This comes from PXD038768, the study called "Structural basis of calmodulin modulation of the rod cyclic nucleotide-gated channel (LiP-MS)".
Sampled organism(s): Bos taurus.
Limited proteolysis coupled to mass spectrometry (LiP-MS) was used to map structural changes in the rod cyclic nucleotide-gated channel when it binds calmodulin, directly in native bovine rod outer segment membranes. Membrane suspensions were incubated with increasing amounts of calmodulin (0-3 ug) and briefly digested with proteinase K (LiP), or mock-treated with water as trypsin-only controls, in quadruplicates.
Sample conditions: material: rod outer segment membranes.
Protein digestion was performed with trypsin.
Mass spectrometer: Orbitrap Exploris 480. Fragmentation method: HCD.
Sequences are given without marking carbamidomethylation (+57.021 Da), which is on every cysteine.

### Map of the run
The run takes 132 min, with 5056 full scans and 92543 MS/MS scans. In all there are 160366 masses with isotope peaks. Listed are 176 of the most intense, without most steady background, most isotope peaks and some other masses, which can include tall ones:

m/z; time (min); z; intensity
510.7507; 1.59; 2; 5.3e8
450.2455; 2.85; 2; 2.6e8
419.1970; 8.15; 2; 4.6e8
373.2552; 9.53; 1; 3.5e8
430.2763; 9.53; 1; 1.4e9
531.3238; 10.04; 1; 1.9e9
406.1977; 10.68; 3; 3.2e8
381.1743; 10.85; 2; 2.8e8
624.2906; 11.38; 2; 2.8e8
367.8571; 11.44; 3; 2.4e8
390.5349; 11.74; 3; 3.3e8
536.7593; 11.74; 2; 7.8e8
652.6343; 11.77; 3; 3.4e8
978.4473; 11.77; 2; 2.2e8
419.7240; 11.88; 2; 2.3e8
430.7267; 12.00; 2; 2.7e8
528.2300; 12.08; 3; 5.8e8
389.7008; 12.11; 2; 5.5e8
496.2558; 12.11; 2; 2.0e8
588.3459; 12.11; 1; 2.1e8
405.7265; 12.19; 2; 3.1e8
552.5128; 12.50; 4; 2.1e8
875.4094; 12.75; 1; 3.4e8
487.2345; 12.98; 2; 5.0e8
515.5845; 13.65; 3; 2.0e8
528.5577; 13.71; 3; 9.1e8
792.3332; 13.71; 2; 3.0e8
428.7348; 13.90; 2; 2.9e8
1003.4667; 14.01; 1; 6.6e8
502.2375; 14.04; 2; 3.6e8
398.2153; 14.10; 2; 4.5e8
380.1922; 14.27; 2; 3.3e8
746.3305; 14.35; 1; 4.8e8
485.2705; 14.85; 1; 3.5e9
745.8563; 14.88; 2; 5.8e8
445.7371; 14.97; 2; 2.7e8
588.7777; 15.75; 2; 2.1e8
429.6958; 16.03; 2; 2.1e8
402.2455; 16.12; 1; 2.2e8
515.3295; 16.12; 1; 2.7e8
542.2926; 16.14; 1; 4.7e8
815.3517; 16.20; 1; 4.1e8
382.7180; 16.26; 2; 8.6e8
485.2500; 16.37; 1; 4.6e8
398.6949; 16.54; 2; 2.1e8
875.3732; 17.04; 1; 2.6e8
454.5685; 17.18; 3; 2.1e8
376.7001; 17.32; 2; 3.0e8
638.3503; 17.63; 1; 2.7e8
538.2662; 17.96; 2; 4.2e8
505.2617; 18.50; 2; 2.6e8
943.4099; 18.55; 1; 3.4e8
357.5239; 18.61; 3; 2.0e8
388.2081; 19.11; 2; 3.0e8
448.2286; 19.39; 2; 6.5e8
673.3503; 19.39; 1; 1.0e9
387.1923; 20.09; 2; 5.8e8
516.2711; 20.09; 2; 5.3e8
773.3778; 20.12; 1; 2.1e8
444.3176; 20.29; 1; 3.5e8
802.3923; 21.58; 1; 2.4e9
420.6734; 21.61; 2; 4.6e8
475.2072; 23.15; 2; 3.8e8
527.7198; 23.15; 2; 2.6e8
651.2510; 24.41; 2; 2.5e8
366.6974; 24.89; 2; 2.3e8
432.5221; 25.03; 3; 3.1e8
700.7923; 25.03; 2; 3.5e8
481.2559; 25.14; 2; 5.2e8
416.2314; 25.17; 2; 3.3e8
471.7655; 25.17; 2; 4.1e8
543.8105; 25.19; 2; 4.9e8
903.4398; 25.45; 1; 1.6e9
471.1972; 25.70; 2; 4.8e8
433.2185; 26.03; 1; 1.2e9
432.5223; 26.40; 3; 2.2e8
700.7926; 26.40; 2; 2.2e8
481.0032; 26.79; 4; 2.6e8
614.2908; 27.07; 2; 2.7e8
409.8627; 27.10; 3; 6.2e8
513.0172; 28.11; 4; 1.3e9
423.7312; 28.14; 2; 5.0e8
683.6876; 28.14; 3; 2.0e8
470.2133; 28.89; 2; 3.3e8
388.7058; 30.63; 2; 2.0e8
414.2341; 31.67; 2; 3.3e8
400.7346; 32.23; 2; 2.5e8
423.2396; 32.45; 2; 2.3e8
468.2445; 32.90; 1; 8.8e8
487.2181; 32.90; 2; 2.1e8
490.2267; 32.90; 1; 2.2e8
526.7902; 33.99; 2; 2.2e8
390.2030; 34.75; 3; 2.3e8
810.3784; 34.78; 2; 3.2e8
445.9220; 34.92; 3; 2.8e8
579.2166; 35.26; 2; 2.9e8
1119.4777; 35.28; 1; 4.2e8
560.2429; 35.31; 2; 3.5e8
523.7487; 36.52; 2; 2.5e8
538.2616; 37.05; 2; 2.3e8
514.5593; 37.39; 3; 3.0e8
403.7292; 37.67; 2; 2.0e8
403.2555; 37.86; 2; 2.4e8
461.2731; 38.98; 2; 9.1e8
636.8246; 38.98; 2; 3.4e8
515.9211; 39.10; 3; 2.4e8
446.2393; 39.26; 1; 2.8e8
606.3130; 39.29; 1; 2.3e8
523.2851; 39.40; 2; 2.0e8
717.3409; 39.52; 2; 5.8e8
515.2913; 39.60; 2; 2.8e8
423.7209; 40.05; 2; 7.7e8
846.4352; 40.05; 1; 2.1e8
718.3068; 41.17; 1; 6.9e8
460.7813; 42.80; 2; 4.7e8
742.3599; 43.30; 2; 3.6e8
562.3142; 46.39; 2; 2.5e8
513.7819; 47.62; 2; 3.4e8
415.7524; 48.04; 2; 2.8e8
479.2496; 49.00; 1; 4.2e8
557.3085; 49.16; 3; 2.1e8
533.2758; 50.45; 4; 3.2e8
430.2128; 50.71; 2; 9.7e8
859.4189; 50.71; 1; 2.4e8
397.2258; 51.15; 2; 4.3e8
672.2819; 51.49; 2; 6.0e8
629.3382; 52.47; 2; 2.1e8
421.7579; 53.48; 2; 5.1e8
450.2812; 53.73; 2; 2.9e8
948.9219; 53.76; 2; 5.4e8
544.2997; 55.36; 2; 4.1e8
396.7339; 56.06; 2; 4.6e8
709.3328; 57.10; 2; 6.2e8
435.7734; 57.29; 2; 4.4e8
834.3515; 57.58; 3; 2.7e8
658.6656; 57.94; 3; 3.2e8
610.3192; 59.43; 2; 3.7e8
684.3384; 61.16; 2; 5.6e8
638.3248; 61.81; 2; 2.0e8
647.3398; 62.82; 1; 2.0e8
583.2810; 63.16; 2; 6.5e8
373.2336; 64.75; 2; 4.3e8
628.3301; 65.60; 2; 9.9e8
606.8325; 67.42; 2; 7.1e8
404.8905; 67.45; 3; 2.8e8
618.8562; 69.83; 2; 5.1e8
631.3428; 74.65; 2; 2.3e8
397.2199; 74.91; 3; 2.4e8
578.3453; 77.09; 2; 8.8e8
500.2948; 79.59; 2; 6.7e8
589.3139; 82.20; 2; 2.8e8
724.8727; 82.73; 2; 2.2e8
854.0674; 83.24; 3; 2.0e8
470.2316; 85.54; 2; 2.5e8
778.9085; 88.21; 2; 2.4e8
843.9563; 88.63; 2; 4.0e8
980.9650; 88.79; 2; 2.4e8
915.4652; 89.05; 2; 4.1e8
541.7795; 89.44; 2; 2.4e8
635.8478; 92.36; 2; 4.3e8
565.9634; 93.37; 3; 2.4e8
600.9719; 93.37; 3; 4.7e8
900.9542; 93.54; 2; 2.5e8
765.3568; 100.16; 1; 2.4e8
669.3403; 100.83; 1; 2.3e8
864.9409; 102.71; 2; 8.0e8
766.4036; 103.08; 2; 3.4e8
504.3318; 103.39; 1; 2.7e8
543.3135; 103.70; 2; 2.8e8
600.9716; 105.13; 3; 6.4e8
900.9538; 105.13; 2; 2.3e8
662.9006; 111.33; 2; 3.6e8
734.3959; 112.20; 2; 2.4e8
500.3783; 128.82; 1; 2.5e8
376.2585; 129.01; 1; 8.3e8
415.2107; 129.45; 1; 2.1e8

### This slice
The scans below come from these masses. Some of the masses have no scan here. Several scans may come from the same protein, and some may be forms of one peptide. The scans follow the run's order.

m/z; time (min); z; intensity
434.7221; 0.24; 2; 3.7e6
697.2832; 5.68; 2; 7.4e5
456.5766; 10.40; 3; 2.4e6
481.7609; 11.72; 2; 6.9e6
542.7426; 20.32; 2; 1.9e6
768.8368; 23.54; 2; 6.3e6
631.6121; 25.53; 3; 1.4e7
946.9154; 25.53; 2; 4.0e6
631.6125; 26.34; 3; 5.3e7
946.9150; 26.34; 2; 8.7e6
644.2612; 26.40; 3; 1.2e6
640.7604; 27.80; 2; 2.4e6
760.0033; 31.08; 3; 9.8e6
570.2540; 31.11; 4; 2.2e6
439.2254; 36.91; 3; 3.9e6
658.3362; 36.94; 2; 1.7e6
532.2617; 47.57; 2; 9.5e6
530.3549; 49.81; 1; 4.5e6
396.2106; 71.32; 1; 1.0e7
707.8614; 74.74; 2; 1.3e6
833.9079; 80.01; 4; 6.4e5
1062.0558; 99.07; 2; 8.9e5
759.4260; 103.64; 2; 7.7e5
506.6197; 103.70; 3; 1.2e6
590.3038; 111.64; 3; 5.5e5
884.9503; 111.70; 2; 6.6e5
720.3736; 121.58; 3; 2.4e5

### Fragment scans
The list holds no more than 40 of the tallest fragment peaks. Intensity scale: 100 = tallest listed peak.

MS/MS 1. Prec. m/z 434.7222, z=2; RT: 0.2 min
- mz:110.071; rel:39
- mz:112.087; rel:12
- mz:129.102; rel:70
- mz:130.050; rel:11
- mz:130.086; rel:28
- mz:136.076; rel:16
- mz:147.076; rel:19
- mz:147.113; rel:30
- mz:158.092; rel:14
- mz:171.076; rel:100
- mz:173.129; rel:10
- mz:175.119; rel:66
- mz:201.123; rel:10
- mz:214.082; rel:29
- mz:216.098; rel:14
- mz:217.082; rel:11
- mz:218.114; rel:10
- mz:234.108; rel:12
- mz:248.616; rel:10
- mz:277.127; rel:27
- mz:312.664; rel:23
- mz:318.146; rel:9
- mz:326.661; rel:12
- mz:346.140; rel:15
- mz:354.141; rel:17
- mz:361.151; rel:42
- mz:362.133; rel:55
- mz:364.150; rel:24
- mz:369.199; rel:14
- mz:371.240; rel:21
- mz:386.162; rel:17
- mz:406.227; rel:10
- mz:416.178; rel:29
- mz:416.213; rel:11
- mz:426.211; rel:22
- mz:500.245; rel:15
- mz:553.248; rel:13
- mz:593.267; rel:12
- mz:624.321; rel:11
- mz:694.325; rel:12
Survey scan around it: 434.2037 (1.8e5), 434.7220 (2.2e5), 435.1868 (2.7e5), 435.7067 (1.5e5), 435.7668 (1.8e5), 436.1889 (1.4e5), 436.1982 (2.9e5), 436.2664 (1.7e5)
Peptide call: unassigned

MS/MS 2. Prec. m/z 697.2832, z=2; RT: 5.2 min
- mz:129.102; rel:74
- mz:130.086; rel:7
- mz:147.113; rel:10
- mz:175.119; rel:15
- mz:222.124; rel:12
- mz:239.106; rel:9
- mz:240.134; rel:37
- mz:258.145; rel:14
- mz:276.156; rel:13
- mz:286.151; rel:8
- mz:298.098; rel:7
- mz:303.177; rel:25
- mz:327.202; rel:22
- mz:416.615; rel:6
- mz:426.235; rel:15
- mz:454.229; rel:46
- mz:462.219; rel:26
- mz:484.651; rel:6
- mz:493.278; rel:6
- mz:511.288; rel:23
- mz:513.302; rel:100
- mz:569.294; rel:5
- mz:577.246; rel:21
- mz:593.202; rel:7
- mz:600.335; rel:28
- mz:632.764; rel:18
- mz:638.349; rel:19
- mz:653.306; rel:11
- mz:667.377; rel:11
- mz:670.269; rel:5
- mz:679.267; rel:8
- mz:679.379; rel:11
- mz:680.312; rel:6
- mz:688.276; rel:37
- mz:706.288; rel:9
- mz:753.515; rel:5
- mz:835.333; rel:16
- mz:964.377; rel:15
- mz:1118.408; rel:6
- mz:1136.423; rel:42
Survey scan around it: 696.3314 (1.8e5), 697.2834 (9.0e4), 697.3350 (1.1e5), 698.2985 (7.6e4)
Peptide call: EKGDEEEDGEEK
Conf.: 0.99
Labelled peaks:
129.102: y1-H2O
130.086: y1-NH3
147.113: y1
240.134: b2-H2O
258.145: b2
276.156: y2
462.219: y4
577.246: y5
632.764: y11²⁺
670.269: b6-H2O
688.276: b6
706.288: y6
835.333: y7
964.377: y8
1118.408: b10
1136.423: y10

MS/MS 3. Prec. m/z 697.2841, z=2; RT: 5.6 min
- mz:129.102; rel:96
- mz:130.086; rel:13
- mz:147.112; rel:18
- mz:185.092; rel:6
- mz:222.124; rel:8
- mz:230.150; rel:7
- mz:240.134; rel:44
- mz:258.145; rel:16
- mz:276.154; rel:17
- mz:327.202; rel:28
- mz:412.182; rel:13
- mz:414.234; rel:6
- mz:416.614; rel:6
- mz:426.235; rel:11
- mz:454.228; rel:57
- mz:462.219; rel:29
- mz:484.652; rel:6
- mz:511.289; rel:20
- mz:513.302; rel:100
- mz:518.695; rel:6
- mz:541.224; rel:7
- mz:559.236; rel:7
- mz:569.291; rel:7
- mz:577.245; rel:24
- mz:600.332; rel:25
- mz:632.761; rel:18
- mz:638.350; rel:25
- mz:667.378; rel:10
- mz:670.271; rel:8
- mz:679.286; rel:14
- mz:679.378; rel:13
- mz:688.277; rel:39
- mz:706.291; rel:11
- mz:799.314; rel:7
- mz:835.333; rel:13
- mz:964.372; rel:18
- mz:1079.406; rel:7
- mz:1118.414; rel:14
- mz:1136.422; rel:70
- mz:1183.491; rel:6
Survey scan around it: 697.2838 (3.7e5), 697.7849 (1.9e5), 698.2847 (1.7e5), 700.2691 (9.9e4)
The same precursor as scan 2 and at about the same time. Shared peaks include that scan's y2, y4, y5, y6, y7, y8, y10 and y11²⁺.
Peptide call: EKGDEEEDGEEK
Conf.: 0.99
Labelled peaks:
129.102: y1-H2O
130.086: y1-NH3
147.112: y1
230.150: a2
240.134: b2-H2O
258.145: b2
276.154: y2
412.182: b4-H2O
462.219: y4
541.224: b5-H2O
559.236: b5
577.245: y5
632.761: y11²⁺
670.271: b6-H2O
688.277: b6
706.291: y6
799.314: b7-H2O
835.333: y7
964.372: y8
1079.406: y9
1118.414: b10
1136.422: y10

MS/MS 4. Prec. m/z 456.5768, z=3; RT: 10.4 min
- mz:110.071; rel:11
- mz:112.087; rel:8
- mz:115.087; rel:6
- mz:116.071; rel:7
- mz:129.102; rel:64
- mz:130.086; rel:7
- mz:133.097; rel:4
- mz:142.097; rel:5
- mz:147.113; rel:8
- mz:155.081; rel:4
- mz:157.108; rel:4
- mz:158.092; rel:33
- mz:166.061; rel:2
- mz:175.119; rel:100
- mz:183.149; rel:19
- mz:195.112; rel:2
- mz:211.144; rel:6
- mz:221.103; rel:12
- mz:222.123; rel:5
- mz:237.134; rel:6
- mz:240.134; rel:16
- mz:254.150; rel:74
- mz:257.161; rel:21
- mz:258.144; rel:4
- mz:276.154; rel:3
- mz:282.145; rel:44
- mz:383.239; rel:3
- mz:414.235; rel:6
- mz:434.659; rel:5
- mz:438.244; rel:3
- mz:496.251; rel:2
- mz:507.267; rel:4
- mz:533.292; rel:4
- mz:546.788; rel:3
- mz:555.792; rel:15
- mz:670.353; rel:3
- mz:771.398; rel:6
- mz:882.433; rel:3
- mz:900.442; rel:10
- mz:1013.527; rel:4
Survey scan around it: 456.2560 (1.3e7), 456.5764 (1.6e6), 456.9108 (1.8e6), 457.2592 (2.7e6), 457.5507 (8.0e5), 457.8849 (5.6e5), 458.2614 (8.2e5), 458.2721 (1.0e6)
Peptide call: EKPIETHKEEK
Conf.: 0.99
Labelled peaks:
110.071: Imm-H
129.102: y1-H2O
130.086: y1-NH3
147.113: y1
240.134: b2-H2O
258.144: b2
276.154: y2
507.267: y8²⁺
533.292: y4
546.788: b9²⁺
555.792: y9²⁺
670.353: y5
771.398: y6
882.433: y7-H2O
900.442: y7
1013.527: y8

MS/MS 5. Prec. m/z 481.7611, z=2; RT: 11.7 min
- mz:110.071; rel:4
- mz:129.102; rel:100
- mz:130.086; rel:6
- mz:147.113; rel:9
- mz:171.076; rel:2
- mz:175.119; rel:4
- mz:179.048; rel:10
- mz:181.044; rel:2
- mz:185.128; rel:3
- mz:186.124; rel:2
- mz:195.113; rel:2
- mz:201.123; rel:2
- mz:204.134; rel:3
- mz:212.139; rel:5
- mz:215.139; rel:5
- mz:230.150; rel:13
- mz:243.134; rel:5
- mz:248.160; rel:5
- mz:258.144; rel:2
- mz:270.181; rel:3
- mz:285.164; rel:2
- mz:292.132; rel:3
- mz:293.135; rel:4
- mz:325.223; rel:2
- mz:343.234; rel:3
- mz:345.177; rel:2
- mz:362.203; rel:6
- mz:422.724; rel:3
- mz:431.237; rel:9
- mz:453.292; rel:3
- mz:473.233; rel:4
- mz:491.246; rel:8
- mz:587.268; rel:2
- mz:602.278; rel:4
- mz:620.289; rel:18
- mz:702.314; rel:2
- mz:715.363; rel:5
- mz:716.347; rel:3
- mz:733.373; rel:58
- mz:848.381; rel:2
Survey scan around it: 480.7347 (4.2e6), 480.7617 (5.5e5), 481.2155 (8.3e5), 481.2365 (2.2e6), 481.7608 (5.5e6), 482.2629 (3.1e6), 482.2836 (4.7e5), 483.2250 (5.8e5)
Peptide call: TKLEENTK
Conf.: 0.99
Labelled peaks:
129.102: y1-H2O
130.086: y1-NH3
147.113: y1
212.139: b2-H2O
215.139: int(LE-CO)
230.150: b2
243.134: int(LE)
248.160: y2
325.223: b3-H2O
343.234: b3
345.177: y3-NH3
362.203: y3
422.724: y7-NH3²⁺
431.237: y7²⁺
473.233: y4-H2O
491.246: y4
602.278: y5-H2O
620.289: y5
715.363: b6
716.347: y6-NH3
733.373: y6

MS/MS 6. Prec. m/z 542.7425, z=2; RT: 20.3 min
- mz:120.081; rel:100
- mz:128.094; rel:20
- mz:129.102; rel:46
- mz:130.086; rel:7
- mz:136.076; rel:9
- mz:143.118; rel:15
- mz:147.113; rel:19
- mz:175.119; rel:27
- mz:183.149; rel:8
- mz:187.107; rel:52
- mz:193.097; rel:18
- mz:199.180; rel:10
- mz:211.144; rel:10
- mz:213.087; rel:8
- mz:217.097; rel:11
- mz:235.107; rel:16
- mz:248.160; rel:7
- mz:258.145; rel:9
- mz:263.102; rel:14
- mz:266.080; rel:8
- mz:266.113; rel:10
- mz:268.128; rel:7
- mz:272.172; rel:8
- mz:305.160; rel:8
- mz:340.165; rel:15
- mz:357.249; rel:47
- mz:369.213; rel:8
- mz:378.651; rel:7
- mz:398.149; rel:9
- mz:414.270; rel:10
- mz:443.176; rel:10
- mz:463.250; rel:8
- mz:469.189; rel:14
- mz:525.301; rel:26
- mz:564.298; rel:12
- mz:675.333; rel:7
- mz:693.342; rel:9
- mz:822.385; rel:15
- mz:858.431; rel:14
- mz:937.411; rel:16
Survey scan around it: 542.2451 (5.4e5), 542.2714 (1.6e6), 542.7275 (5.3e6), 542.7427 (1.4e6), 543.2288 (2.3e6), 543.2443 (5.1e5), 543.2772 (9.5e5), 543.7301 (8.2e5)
Peptide call: FDEETTNTK
Conf.: 0.99
Labelled peaks:
120.081: Imm-F
129.102: y1-H2O
130.086: y1-NH3
147.113: y1
235.107: a2
248.160: y2
263.102: b2
463.250: y4
564.298: y5
675.333: y6-H2O
693.342: y6
822.385: y7
937.411: y8

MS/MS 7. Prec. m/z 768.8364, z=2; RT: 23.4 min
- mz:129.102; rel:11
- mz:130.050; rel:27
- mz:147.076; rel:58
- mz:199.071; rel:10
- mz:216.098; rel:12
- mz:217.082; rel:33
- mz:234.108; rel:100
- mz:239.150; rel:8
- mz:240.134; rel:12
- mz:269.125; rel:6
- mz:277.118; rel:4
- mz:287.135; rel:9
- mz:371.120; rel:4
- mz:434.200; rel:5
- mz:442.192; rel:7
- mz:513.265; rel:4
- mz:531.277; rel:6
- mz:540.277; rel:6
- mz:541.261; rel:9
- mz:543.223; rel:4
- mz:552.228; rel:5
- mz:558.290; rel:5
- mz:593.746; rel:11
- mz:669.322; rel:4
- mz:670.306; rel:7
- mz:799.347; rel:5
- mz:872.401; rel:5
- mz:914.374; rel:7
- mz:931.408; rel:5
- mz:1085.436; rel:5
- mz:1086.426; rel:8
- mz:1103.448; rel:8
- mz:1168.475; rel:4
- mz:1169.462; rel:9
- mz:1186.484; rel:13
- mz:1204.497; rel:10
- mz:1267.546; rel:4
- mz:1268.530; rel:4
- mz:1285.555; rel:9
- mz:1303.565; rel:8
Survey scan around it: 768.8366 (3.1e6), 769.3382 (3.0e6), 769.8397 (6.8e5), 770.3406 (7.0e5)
Peptide call: QKSDVEEDGDTVSQ
Conf.: 0.90
Labelled peaks:
130.050: y1-NH3
147.076: y1
216.098: y2-H2O
217.082: y2-NH3
234.108: y2
239.150: b2-H2O
240.134: b2-NH3
442.192: b4-NH3
540.277: b5-H2O
541.261: b5-NH3
543.223: b10-H2O²⁺
552.228: b10²⁺
558.290: b5
593.746: b11-H2O²⁺
669.322: b6-H2O
670.306: b6-NH3
799.347: b7-NH3
914.374: b8-NH3
931.408: b8
1085.436: b10-H2O
1086.426: b10-NH3
1103.448: b10
1186.484: b11-H2O
1204.497: b11
1285.555: b12-H2O
1303.565: b12

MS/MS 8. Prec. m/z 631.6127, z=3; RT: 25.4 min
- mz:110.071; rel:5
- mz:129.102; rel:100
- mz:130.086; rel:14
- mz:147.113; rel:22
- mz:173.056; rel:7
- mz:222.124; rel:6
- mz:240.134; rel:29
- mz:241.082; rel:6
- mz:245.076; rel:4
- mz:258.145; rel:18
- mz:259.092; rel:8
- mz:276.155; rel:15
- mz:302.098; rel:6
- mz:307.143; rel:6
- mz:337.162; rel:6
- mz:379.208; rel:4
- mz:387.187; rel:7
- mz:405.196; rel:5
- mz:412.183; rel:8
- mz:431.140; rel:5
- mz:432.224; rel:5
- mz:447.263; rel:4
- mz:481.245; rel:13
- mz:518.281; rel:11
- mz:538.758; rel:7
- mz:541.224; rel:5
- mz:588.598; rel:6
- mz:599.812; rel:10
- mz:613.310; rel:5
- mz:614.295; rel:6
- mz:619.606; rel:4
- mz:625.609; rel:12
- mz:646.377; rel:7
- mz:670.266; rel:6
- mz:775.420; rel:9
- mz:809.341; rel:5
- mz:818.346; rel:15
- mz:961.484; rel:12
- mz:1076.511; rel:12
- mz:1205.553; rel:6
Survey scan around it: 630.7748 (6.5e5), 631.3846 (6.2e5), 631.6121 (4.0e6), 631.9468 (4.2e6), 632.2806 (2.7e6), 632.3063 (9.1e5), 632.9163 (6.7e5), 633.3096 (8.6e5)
Against scan 3, the neutral mass is about 499.26 Da heavier. The peaks in common include scan 3's b2, y1 and y2. Shifted by that mass: that scan's y4 to 961.484 (y8 here), y5 to 1076.511 (y9 here), y6 to 1205.553 (y10 here).
Peptide call: EKGDEEEDGEEKLEEK
Conf.: 0.99
Labelled peaks:
129.102: y1-H2O
130.086: y1-NH3
147.113: y1
173.056: int(GD)
240.134: b2-H2O
241.082: int(EE-H2O)
245.076: int(DE)
258.145: b2
259.092: int(EE)
276.155: y2
302.098: int(GDE)
379.208: y6-H2O²⁺
387.187: y3-H2O
405.196: y3
412.183: b4-H2O
431.140: int(GDEE)
481.245: y8²⁺
518.281: y4
538.758: y9²⁺
541.224: b5-H2O
588.598: y15³⁺
625.609: precursor-H2O³⁺
646.377: y5
670.266: b6-H2O
775.420: y6
809.341: b14²⁺
818.346: y14²⁺
961.484: y8
1076.511: y9
1205.553: y10

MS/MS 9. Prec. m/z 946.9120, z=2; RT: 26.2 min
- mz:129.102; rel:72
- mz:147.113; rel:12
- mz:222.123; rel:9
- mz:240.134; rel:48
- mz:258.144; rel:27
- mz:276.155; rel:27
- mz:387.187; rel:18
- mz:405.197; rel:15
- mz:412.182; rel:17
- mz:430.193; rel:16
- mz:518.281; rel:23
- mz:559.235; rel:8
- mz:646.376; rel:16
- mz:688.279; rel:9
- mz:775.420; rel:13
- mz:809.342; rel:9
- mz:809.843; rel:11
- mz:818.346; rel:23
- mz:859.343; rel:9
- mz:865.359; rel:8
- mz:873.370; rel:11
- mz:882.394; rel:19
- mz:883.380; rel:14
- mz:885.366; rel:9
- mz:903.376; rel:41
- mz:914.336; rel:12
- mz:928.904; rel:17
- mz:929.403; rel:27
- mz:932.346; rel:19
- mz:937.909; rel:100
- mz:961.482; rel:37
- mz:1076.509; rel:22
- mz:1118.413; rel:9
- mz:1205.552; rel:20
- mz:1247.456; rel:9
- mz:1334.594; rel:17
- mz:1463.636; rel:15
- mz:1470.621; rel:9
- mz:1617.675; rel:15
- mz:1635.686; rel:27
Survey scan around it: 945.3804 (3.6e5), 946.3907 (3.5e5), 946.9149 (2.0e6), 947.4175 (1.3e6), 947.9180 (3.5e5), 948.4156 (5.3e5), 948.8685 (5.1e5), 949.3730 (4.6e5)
The same neutral mass as scan 8, in a different charge state. The peaks in common include that scan's y3, y4, y5, y6, y8, y9, y10 and y14²⁺.
Peptide call: EKGDEEEDGEEKLEEK
Conf.: 0.99
Labelled peaks:
129.102: y1-H2O
147.113: y1
240.134: b2-H2O
258.144: b2
276.155: y2
387.187: y3-H2O
405.197: y3
412.182: b4-H2O
430.193: b4
518.281: y4
559.235: b5
646.376: y5
688.279: b6
775.420: y6
809.342: b14²⁺
809.843: b14²⁺ 13C
818.346: y14²⁺
882.394: y15²⁺
914.336: b8-H2O
932.346: b8
937.909: precursor-H2O²⁺
961.482: y8
1076.509: y9
1118.413: b10
1205.552: y10
1247.456: b11
1334.594: y11
1463.636: y12
1470.621: b13-H2O
1617.675: b14
1635.686: y14

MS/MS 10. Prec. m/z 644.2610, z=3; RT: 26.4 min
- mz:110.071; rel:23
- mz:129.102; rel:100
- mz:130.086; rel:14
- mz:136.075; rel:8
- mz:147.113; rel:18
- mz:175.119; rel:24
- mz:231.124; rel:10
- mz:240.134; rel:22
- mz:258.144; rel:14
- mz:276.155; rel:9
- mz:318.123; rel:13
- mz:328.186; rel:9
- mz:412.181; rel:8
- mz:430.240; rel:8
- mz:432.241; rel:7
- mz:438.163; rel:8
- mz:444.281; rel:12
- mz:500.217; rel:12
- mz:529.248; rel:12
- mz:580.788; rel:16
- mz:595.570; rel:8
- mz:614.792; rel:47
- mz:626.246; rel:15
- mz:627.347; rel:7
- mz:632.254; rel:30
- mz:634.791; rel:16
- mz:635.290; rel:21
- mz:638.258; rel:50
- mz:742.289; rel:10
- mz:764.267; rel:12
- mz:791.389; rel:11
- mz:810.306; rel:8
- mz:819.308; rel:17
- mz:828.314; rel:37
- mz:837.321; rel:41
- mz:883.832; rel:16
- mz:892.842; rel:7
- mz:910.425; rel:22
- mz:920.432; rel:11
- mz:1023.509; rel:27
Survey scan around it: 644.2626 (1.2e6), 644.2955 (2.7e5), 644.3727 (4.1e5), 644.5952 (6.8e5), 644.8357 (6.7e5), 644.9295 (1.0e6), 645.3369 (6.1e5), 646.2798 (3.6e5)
Peptide call: EKGDEEEDGEEKLEEK plus a calcium ion in place of two protons (+37.947 Da), site not determined
Conf.: 0.40
Labelled peaks:
129.102: y1-H2O
130.086: y1-NH3
147.113: y1
240.134: b2-H2O
258.144: b2
276.155: y2
412.181: b4-H2O
500.217: y8²⁺
638.258: precursor-H2O³⁺
742.289: y12-H2O²⁺
819.308: b14-H2O²⁺
828.314: b14²⁺
837.321: y14²⁺
883.832: b15-H2O²⁺
892.842: b15²⁺

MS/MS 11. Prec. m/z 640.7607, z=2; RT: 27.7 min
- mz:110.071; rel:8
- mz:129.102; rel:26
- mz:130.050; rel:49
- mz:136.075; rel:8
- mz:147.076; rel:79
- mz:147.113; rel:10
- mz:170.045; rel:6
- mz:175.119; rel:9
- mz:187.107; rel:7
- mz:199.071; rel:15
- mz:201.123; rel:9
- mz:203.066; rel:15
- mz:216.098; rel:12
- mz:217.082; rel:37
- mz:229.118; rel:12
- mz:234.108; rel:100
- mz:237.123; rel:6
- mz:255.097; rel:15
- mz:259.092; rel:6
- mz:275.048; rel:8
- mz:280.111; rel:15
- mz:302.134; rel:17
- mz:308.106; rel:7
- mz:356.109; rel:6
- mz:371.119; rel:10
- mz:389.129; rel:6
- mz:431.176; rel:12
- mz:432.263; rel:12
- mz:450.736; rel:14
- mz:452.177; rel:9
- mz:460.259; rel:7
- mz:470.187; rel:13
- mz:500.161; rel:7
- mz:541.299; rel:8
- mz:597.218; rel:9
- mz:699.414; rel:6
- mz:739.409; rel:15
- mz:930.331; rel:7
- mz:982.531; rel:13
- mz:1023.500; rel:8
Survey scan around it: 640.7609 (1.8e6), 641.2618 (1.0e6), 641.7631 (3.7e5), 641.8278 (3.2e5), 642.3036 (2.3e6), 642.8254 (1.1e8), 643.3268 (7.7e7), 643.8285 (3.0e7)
Relative to scan 7, this peptide measures about 256.15 Da lighter. The peaks in common include scan 7's y1 and y2. Moved by the same mass: that scan's b5 to 302.134 (b3 here).
Peptide call: SDVEEDGDTVSQ
Conf.: 0.85
Labelled peaks:
130.050: y1-NH3
147.076: y1
187.107: int(VS)
201.123: int(TV)
203.066: b2
216.098: y2-H2O
217.082: y2-NH3
229.118: int(VE)
234.108: y2
259.092: int(EE)
302.134: b3
389.129: int(DGDT)
431.176: b4
930.331: b9-H2O

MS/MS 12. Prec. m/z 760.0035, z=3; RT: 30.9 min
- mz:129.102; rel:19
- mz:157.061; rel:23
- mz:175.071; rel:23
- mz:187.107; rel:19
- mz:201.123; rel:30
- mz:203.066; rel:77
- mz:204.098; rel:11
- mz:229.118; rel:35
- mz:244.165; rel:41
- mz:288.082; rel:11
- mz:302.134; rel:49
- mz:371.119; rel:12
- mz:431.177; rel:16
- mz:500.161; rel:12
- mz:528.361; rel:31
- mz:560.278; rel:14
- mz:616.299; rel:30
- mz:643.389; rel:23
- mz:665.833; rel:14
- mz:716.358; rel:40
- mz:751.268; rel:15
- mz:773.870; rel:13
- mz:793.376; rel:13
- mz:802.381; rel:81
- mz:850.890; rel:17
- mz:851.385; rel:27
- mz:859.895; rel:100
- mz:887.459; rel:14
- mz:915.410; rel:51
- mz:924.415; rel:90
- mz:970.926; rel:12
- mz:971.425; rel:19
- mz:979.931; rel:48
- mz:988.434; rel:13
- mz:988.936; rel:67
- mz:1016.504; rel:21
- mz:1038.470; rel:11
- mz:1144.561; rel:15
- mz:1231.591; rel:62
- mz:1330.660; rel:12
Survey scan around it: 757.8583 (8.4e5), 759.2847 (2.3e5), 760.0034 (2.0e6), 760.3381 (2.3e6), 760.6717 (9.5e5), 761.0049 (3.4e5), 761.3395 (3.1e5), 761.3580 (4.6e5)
Relative to scan 11, the neutral mass is about 997.48 Da heavier. Recurring here: scan 11's b2, b3 and b4. Shifted by that mass: scan 11's y1 to 1144.561 (y9 here), y2 to 1231.591 (y10 here).
Peptide call: SDVEEDGDTVSQEEDDRKPK
Conf.: 0.99
Labelled peaks:
129.102: y1-H2O
175.071: a2
187.107: int(VS)
201.123: int(TV)
203.066: b2
229.118: int(VE)
244.165: y2
288.082: int(DGD)
302.134: b3
431.177: b4
528.361: y4
616.299: y10²⁺
643.389: y5
665.833: y11²⁺
716.358: y12²⁺
773.870: y13²⁺
793.376: y14-H2O²⁺
802.381: y14²⁺
850.890: y15-H2O²⁺
851.385: y15-NH3²⁺
859.895: y15²⁺
887.459: y7
915.410: y16-H2O²⁺
924.415: y16²⁺
979.931: y17-H2O²⁺
988.936: y17²⁺
1016.504: y8
1038.470: y18²⁺
1144.561: y9
1231.591: y10
1330.660: y11

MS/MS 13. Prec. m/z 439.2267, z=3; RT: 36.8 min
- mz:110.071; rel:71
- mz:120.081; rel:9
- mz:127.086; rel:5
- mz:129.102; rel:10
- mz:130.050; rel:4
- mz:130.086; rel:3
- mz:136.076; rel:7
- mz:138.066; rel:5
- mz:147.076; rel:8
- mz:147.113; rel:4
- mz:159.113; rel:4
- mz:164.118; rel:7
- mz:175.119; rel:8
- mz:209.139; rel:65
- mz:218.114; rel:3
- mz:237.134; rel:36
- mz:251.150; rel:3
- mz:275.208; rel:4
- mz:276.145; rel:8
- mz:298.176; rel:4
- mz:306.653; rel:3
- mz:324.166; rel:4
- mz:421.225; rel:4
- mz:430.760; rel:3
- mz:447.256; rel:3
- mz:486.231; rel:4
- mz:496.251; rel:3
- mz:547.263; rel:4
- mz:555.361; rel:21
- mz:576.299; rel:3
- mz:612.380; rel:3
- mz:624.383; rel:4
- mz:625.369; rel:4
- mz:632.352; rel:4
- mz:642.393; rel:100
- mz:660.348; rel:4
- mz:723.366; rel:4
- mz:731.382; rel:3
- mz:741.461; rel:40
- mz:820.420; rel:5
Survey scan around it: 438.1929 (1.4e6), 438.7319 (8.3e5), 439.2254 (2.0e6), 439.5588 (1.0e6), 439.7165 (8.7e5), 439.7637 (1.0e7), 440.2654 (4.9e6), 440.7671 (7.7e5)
Peptide call: GPQNVPFEGDKK
Conf.: 0.90
Labelled peaks:
120.081: Imm-F
127.086: a2
129.102: y1-H2O
130.086: y1-NH3
147.113: y1
275.208: y2
447.256: y4
496.251: b5
576.299: y5
723.366: y6
820.420: y7
Further peaks fit a co-eluting peptide: HVSPLIGR [z=2] - y1 175.119, b2 237.134, b3 324.166, y5 555.361, y6 642.393, y7 741.461

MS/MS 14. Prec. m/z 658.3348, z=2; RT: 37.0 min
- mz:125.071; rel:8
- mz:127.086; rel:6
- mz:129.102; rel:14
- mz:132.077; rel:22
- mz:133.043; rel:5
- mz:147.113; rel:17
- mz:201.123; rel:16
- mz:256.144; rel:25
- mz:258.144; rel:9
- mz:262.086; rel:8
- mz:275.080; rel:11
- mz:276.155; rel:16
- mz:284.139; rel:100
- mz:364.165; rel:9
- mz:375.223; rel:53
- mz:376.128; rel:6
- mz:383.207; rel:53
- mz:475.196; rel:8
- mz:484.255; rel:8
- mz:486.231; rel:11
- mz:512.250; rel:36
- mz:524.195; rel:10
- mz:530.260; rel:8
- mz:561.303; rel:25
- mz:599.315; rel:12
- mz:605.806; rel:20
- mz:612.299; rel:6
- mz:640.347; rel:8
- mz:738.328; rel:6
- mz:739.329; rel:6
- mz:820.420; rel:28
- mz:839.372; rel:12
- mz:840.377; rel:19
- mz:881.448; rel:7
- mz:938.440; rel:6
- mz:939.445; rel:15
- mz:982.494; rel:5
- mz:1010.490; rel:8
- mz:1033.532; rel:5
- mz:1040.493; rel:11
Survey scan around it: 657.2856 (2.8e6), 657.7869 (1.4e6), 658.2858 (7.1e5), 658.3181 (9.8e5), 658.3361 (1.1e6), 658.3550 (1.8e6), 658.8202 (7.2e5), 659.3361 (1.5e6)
Peptide call: GPQNVPFEGDKK
Conf.: 0.90
Labelled peaks:
127.086: a2
129.102: y1-H2O
147.113: y1
820.420: y7
1033.532: y9

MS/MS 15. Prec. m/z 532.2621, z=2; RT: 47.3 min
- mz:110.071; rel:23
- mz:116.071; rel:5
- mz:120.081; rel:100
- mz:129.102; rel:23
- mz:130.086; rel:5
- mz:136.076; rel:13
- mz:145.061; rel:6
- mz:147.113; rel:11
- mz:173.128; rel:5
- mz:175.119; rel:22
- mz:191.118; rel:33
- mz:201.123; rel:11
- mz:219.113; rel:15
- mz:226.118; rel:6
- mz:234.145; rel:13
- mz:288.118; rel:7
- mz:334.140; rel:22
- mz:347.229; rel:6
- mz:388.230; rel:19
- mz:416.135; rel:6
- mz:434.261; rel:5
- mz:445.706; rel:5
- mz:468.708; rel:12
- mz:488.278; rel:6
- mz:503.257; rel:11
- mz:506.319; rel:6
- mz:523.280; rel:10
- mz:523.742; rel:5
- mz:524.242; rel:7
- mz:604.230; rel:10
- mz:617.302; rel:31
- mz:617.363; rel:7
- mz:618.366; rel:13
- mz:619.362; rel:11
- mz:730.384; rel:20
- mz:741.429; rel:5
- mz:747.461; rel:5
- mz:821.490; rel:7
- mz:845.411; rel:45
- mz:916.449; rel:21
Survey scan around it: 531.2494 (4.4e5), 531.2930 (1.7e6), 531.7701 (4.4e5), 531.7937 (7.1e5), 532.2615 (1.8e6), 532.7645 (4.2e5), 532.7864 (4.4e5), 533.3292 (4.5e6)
Peptide call: FADLNDAAAR
Conf.: 0.99
Labelled peaks:
120.081: Imm-F
175.119: y1
191.118: a2
219.113: b2
334.140: b3
388.230: y4
503.257: y5
617.302: y6
730.384: y7
845.411: y8
916.449: y9

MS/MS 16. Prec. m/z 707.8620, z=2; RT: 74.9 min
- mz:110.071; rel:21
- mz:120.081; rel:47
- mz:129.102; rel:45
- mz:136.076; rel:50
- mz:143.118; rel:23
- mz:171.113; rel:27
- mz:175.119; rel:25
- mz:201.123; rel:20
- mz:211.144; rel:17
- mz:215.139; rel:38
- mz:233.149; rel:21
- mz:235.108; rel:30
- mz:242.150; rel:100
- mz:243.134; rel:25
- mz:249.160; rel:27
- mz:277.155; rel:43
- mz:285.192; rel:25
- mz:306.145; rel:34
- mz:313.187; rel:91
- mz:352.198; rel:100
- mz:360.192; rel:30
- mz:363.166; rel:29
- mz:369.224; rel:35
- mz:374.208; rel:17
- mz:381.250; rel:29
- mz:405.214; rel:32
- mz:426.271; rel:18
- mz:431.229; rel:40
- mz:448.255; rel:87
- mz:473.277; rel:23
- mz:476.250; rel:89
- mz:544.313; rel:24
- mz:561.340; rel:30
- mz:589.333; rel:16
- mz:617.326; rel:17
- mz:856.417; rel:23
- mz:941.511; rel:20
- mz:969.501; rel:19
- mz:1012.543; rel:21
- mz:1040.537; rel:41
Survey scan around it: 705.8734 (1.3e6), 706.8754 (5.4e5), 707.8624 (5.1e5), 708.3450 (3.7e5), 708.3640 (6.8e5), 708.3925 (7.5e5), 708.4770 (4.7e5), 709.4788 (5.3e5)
Peptide call: LEVERDNLAQDL
Conf.: 0.55
Labelled peaks:
215.139: a2
243.134: b2
476.250: b8-H2O²⁺
856.417: b7
941.511: a8
969.501: b8
1012.543: a9
1040.537: b9

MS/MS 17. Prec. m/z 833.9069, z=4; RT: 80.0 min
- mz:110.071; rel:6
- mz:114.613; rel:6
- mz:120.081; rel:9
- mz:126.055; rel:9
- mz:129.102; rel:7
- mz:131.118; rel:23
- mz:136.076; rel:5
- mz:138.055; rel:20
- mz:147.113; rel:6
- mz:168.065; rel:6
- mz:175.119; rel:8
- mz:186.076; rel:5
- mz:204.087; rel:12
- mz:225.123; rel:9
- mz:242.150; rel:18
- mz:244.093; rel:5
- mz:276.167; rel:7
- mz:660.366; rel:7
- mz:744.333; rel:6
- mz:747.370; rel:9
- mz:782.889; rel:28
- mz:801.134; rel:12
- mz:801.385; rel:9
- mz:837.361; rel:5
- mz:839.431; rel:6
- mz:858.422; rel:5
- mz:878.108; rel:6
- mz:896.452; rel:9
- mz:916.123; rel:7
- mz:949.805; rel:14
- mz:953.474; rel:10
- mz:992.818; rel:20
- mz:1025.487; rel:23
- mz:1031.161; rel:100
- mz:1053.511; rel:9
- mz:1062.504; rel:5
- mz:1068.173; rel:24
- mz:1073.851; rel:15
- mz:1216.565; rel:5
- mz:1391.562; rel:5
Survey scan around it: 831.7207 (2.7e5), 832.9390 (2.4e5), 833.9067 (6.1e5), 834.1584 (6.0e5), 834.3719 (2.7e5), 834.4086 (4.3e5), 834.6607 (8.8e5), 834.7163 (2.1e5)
Peptide call: LQDETNQRLEAENNLAAYRQEADEATLAR
Conf.: 0.99
Labelled peaks:
136.076: Imm-Y
175.119: y1
225.123: b2-NH3
242.150: b2
244.093: int(QD)
660.366: y6
747.370: y13²⁺
782.889: y14²⁺
839.431: y15²⁺
878.108: y23³⁺
896.452: y16²⁺
916.123: y24³⁺
949.805: y25³⁺
953.474: y17²⁺
992.818: y26³⁺
1031.161: y27³⁺
1053.511: y19²⁺
1073.851: y28³⁺

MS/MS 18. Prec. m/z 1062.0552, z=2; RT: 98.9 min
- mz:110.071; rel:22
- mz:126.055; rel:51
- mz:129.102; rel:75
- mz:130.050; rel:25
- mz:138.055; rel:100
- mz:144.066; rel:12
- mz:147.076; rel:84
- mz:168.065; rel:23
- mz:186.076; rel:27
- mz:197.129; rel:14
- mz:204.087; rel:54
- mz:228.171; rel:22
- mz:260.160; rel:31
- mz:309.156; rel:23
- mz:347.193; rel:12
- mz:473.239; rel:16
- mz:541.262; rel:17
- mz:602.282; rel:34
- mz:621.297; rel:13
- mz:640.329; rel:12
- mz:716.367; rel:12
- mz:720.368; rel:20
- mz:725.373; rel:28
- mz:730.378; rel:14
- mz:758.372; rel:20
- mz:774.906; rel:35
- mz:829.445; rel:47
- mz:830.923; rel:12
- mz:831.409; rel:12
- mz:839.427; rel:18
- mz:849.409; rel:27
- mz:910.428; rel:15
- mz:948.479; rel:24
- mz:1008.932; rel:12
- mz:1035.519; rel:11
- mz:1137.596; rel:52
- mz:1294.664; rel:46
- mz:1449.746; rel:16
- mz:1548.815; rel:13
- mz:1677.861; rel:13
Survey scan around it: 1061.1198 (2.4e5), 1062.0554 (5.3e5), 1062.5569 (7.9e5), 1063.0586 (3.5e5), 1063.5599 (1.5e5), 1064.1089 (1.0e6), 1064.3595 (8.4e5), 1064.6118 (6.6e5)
Peptide call: VKPVFEEPPNPTNVEVSLQ
Conf.: 0.99
Labelled peaks:
130.050: y1-NH3
147.076: y1
197.129: int(PV)
228.171: b2
260.160: y2
309.156: int(PPN)
347.193: y3
473.239: int(PVFE)
541.262: int(PTNVE)
602.282: int(PVFEE)
621.297: int(PPNPTN)
640.329: int(PTNVEV)
716.367: b13-H2O²⁺
725.373: b13²⁺
774.906: b14²⁺
829.445: b7
839.427: b15²⁺
1137.596: b10
1294.664: y12
1449.746: b13
1548.815: b14
1677.861: b15

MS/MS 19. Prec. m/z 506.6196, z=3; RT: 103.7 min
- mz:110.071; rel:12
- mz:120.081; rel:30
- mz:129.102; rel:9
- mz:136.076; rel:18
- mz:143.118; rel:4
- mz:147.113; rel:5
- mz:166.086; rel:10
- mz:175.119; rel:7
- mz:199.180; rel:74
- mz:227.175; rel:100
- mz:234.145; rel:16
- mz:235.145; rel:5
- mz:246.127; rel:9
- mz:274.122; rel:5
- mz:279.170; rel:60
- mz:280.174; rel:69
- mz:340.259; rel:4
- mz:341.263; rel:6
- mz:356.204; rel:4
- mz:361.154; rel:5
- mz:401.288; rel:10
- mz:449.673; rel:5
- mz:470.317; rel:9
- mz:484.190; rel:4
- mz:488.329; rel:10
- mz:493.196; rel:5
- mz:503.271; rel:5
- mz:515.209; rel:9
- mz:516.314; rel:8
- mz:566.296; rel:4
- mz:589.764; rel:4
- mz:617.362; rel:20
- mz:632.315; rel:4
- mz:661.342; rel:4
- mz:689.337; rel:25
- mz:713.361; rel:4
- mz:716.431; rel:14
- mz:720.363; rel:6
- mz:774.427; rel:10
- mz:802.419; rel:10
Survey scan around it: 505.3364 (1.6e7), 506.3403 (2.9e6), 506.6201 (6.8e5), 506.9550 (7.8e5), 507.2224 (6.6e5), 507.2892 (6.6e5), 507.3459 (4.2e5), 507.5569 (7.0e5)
Peptide call: IGAIHSLIFGGFASK
Conf.: 0.90
Labelled peaks:
110.071: Imm-H
120.081: Imm-F
129.102: y1-H2O
143.118: a2
147.113: y1
234.145: y2
566.296: y6
713.361: y7

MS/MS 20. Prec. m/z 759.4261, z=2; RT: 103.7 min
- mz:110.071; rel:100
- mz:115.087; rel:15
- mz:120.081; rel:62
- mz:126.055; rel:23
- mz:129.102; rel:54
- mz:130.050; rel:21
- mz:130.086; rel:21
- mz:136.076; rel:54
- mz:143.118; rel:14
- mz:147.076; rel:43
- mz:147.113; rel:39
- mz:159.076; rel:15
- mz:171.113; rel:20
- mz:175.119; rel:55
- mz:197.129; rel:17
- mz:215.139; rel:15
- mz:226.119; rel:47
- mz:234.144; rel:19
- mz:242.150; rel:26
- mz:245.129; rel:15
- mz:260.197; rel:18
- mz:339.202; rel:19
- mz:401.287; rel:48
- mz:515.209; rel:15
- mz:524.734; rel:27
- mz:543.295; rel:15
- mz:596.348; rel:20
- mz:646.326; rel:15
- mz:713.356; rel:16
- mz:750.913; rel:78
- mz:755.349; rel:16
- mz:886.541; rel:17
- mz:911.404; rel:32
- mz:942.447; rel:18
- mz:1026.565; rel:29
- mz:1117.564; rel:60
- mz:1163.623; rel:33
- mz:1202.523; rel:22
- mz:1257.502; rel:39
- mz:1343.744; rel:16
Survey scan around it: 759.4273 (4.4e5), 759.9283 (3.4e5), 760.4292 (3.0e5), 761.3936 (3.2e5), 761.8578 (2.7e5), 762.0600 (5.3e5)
The same neutral mass as scan 19, in a different charge state and at about the same time. Shared peaks include scan 19's y1, y2 and y7.
Peptide call: IGAIHSLIFGGFASK
Conf.: 0.99
Labelled peaks:
110.071: Imm-H
120.081: Imm-F
129.102: y1-H2O
130.086: y1-NH3
143.118: a2
147.113: y1
171.113: b2
234.144: y2
242.150: b3
713.356: y7
750.913: precursor-NH3²⁺
1026.565: y10
1163.623: y11

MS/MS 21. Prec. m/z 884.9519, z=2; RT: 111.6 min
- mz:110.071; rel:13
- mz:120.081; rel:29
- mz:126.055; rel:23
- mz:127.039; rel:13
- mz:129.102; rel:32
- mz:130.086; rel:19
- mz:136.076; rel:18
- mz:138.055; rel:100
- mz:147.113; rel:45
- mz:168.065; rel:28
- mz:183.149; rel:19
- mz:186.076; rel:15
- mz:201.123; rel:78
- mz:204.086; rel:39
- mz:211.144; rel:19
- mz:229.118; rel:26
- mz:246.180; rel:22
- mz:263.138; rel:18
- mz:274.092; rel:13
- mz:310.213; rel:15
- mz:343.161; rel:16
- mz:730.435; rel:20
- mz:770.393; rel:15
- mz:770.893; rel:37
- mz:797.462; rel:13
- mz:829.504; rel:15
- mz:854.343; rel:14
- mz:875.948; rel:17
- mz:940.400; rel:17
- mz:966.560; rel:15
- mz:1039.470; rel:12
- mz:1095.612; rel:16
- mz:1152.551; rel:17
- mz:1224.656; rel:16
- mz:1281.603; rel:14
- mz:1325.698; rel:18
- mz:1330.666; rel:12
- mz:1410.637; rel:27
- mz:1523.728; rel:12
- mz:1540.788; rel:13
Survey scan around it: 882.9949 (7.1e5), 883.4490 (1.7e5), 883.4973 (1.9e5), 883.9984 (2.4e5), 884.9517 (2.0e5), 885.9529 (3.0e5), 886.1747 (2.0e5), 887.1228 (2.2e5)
Peptide call: DINTTEEHVLEEIVK
Conf.: 0.99
Labelled peaks:
110.071: Imm-H
129.102: y1-H2O
130.086: y1-NH3
147.113: y1
201.123: a2
229.118: b2
246.180: y2
343.161: b3
730.435: y6
770.893: y13²⁺
829.504: y7
875.948: precursor-H2O²⁺
940.400: b8
966.560: y8
1039.470: b9
1095.612: y9
1152.551: b10
1224.656: y10
1281.603: b11
1325.698: y11
1410.637: b12
1523.728: b13
1540.788: y13

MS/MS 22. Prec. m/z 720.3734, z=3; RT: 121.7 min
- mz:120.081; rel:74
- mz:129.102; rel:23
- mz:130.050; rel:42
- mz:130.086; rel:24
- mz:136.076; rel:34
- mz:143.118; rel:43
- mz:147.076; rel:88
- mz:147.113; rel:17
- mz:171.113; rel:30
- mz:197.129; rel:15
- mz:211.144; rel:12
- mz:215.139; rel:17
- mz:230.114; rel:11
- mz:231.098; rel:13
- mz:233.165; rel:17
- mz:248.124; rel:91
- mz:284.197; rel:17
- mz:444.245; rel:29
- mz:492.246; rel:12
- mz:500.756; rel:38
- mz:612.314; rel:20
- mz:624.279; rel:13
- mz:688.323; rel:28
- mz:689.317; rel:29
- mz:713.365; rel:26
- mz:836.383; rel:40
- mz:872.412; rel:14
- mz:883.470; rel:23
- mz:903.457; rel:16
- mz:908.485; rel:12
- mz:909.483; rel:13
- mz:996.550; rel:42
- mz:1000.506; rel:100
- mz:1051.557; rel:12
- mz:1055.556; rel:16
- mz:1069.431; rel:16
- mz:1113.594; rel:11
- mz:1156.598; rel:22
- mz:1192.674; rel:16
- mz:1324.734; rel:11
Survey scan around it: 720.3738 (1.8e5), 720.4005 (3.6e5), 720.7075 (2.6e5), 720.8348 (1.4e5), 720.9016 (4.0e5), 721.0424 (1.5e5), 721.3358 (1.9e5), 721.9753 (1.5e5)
Peptide call: TPEDFVFPLLPNEELRDK
Conf.: 0.90
Labelled peaks:
120.081: Imm-F
129.102: y1-H2O
130.086: y1-NH3
147.113: y1
171.113: a2
492.246: y8-NH3²⁺
500.756: y8²⁺
689.317: b6
836.383: b7
903.457: y7
1000.506: y8
1113.594: y9

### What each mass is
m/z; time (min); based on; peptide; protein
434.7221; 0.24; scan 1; unknown; -
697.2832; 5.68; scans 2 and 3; EKGDEEEDGEEK; CANX
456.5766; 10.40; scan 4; EKPIETHKEEK; TMOD2
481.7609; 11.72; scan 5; TKLEENTK; ST13
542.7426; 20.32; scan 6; FDEETTNTK; TMOD2
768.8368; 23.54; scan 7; QKSDVEEDGDTVSQ; CANX
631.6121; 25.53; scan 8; EKGDEEEDGEEKLEEK; CANX
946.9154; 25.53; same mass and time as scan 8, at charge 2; EKGDEEEDGEEKLEEK; CANX
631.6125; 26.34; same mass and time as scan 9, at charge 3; EKGDEEEDGEEKLEEK; CANX
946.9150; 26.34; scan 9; EKGDEEEDGEEKLEEK; CANX
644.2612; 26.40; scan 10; EKGDEEEDGEEKLEEK + a calcium ion in place of two protons (+37.947 Da) (site open) (only a guess); CANX, if the peptide is right
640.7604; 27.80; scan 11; SDVEEDGDTVSQ; CANX
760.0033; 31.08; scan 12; SDVEEDGDTVSQEEDDRKPK; CANX
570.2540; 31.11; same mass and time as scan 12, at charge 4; SDVEEDGDTVSQEEDDRKPK; CANX
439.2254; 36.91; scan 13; GPQNVPFEGDKK; PGD
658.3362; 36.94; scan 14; GPQNVPFEGDKK; PGD
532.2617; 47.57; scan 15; FADLNDAAAR; GFAP
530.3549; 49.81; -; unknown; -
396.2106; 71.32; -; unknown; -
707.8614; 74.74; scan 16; LEVERDNLAQDL (uncertain); GFAP, if the peptide is right
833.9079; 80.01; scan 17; LQDETNQRLEAENNLAAYRQEADEATLAR; GFAP
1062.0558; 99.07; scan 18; VKPVFEEPPNPTNVEVSLQ; TMOD2
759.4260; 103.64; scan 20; IGAIHSLIFGGFASK; ACSS3
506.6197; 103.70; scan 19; IGAIHSLIFGGFASK; ACSS3
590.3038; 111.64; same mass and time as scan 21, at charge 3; DINTTEEHVLEEIVK; ACSS3
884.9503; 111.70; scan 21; DINTTEEHVLEEIVK; ACSS3
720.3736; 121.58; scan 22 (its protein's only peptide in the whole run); TPEDFVFPLLPNEELRDK; ARIH2 (rests on one peptide)

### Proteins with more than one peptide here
- Scans 2, 3, 7, 8, 9, 11 and 12: 5 peptides of Calnexin (CANX, A7Z066). These scans cover residues 537-574 of its 593 residues. Scan 10 may belong here too.
- Scans 4, 6 and 18: 3 peptides of Tropomodulin 2 (TMOD2, E1BC32). These scans cover residues 102-112, 149-157 and 172-190 of its 387 residues.
- Scans 15 and 17: 2 peptides of Glial fibrillary acidic protein (GFAP, Q28115). These scans cover residues 151-179 and 257-266 of its 428 residues. Scan 16 may belong here too.
- Scans 19, 20 and 21: 2 peptides of Acyl-CoA synthetase short-chain family member 3, mitochondrial (ACSS3, A7MB45). These scans cover residues 190-204 and 606-620 of its 686 residues.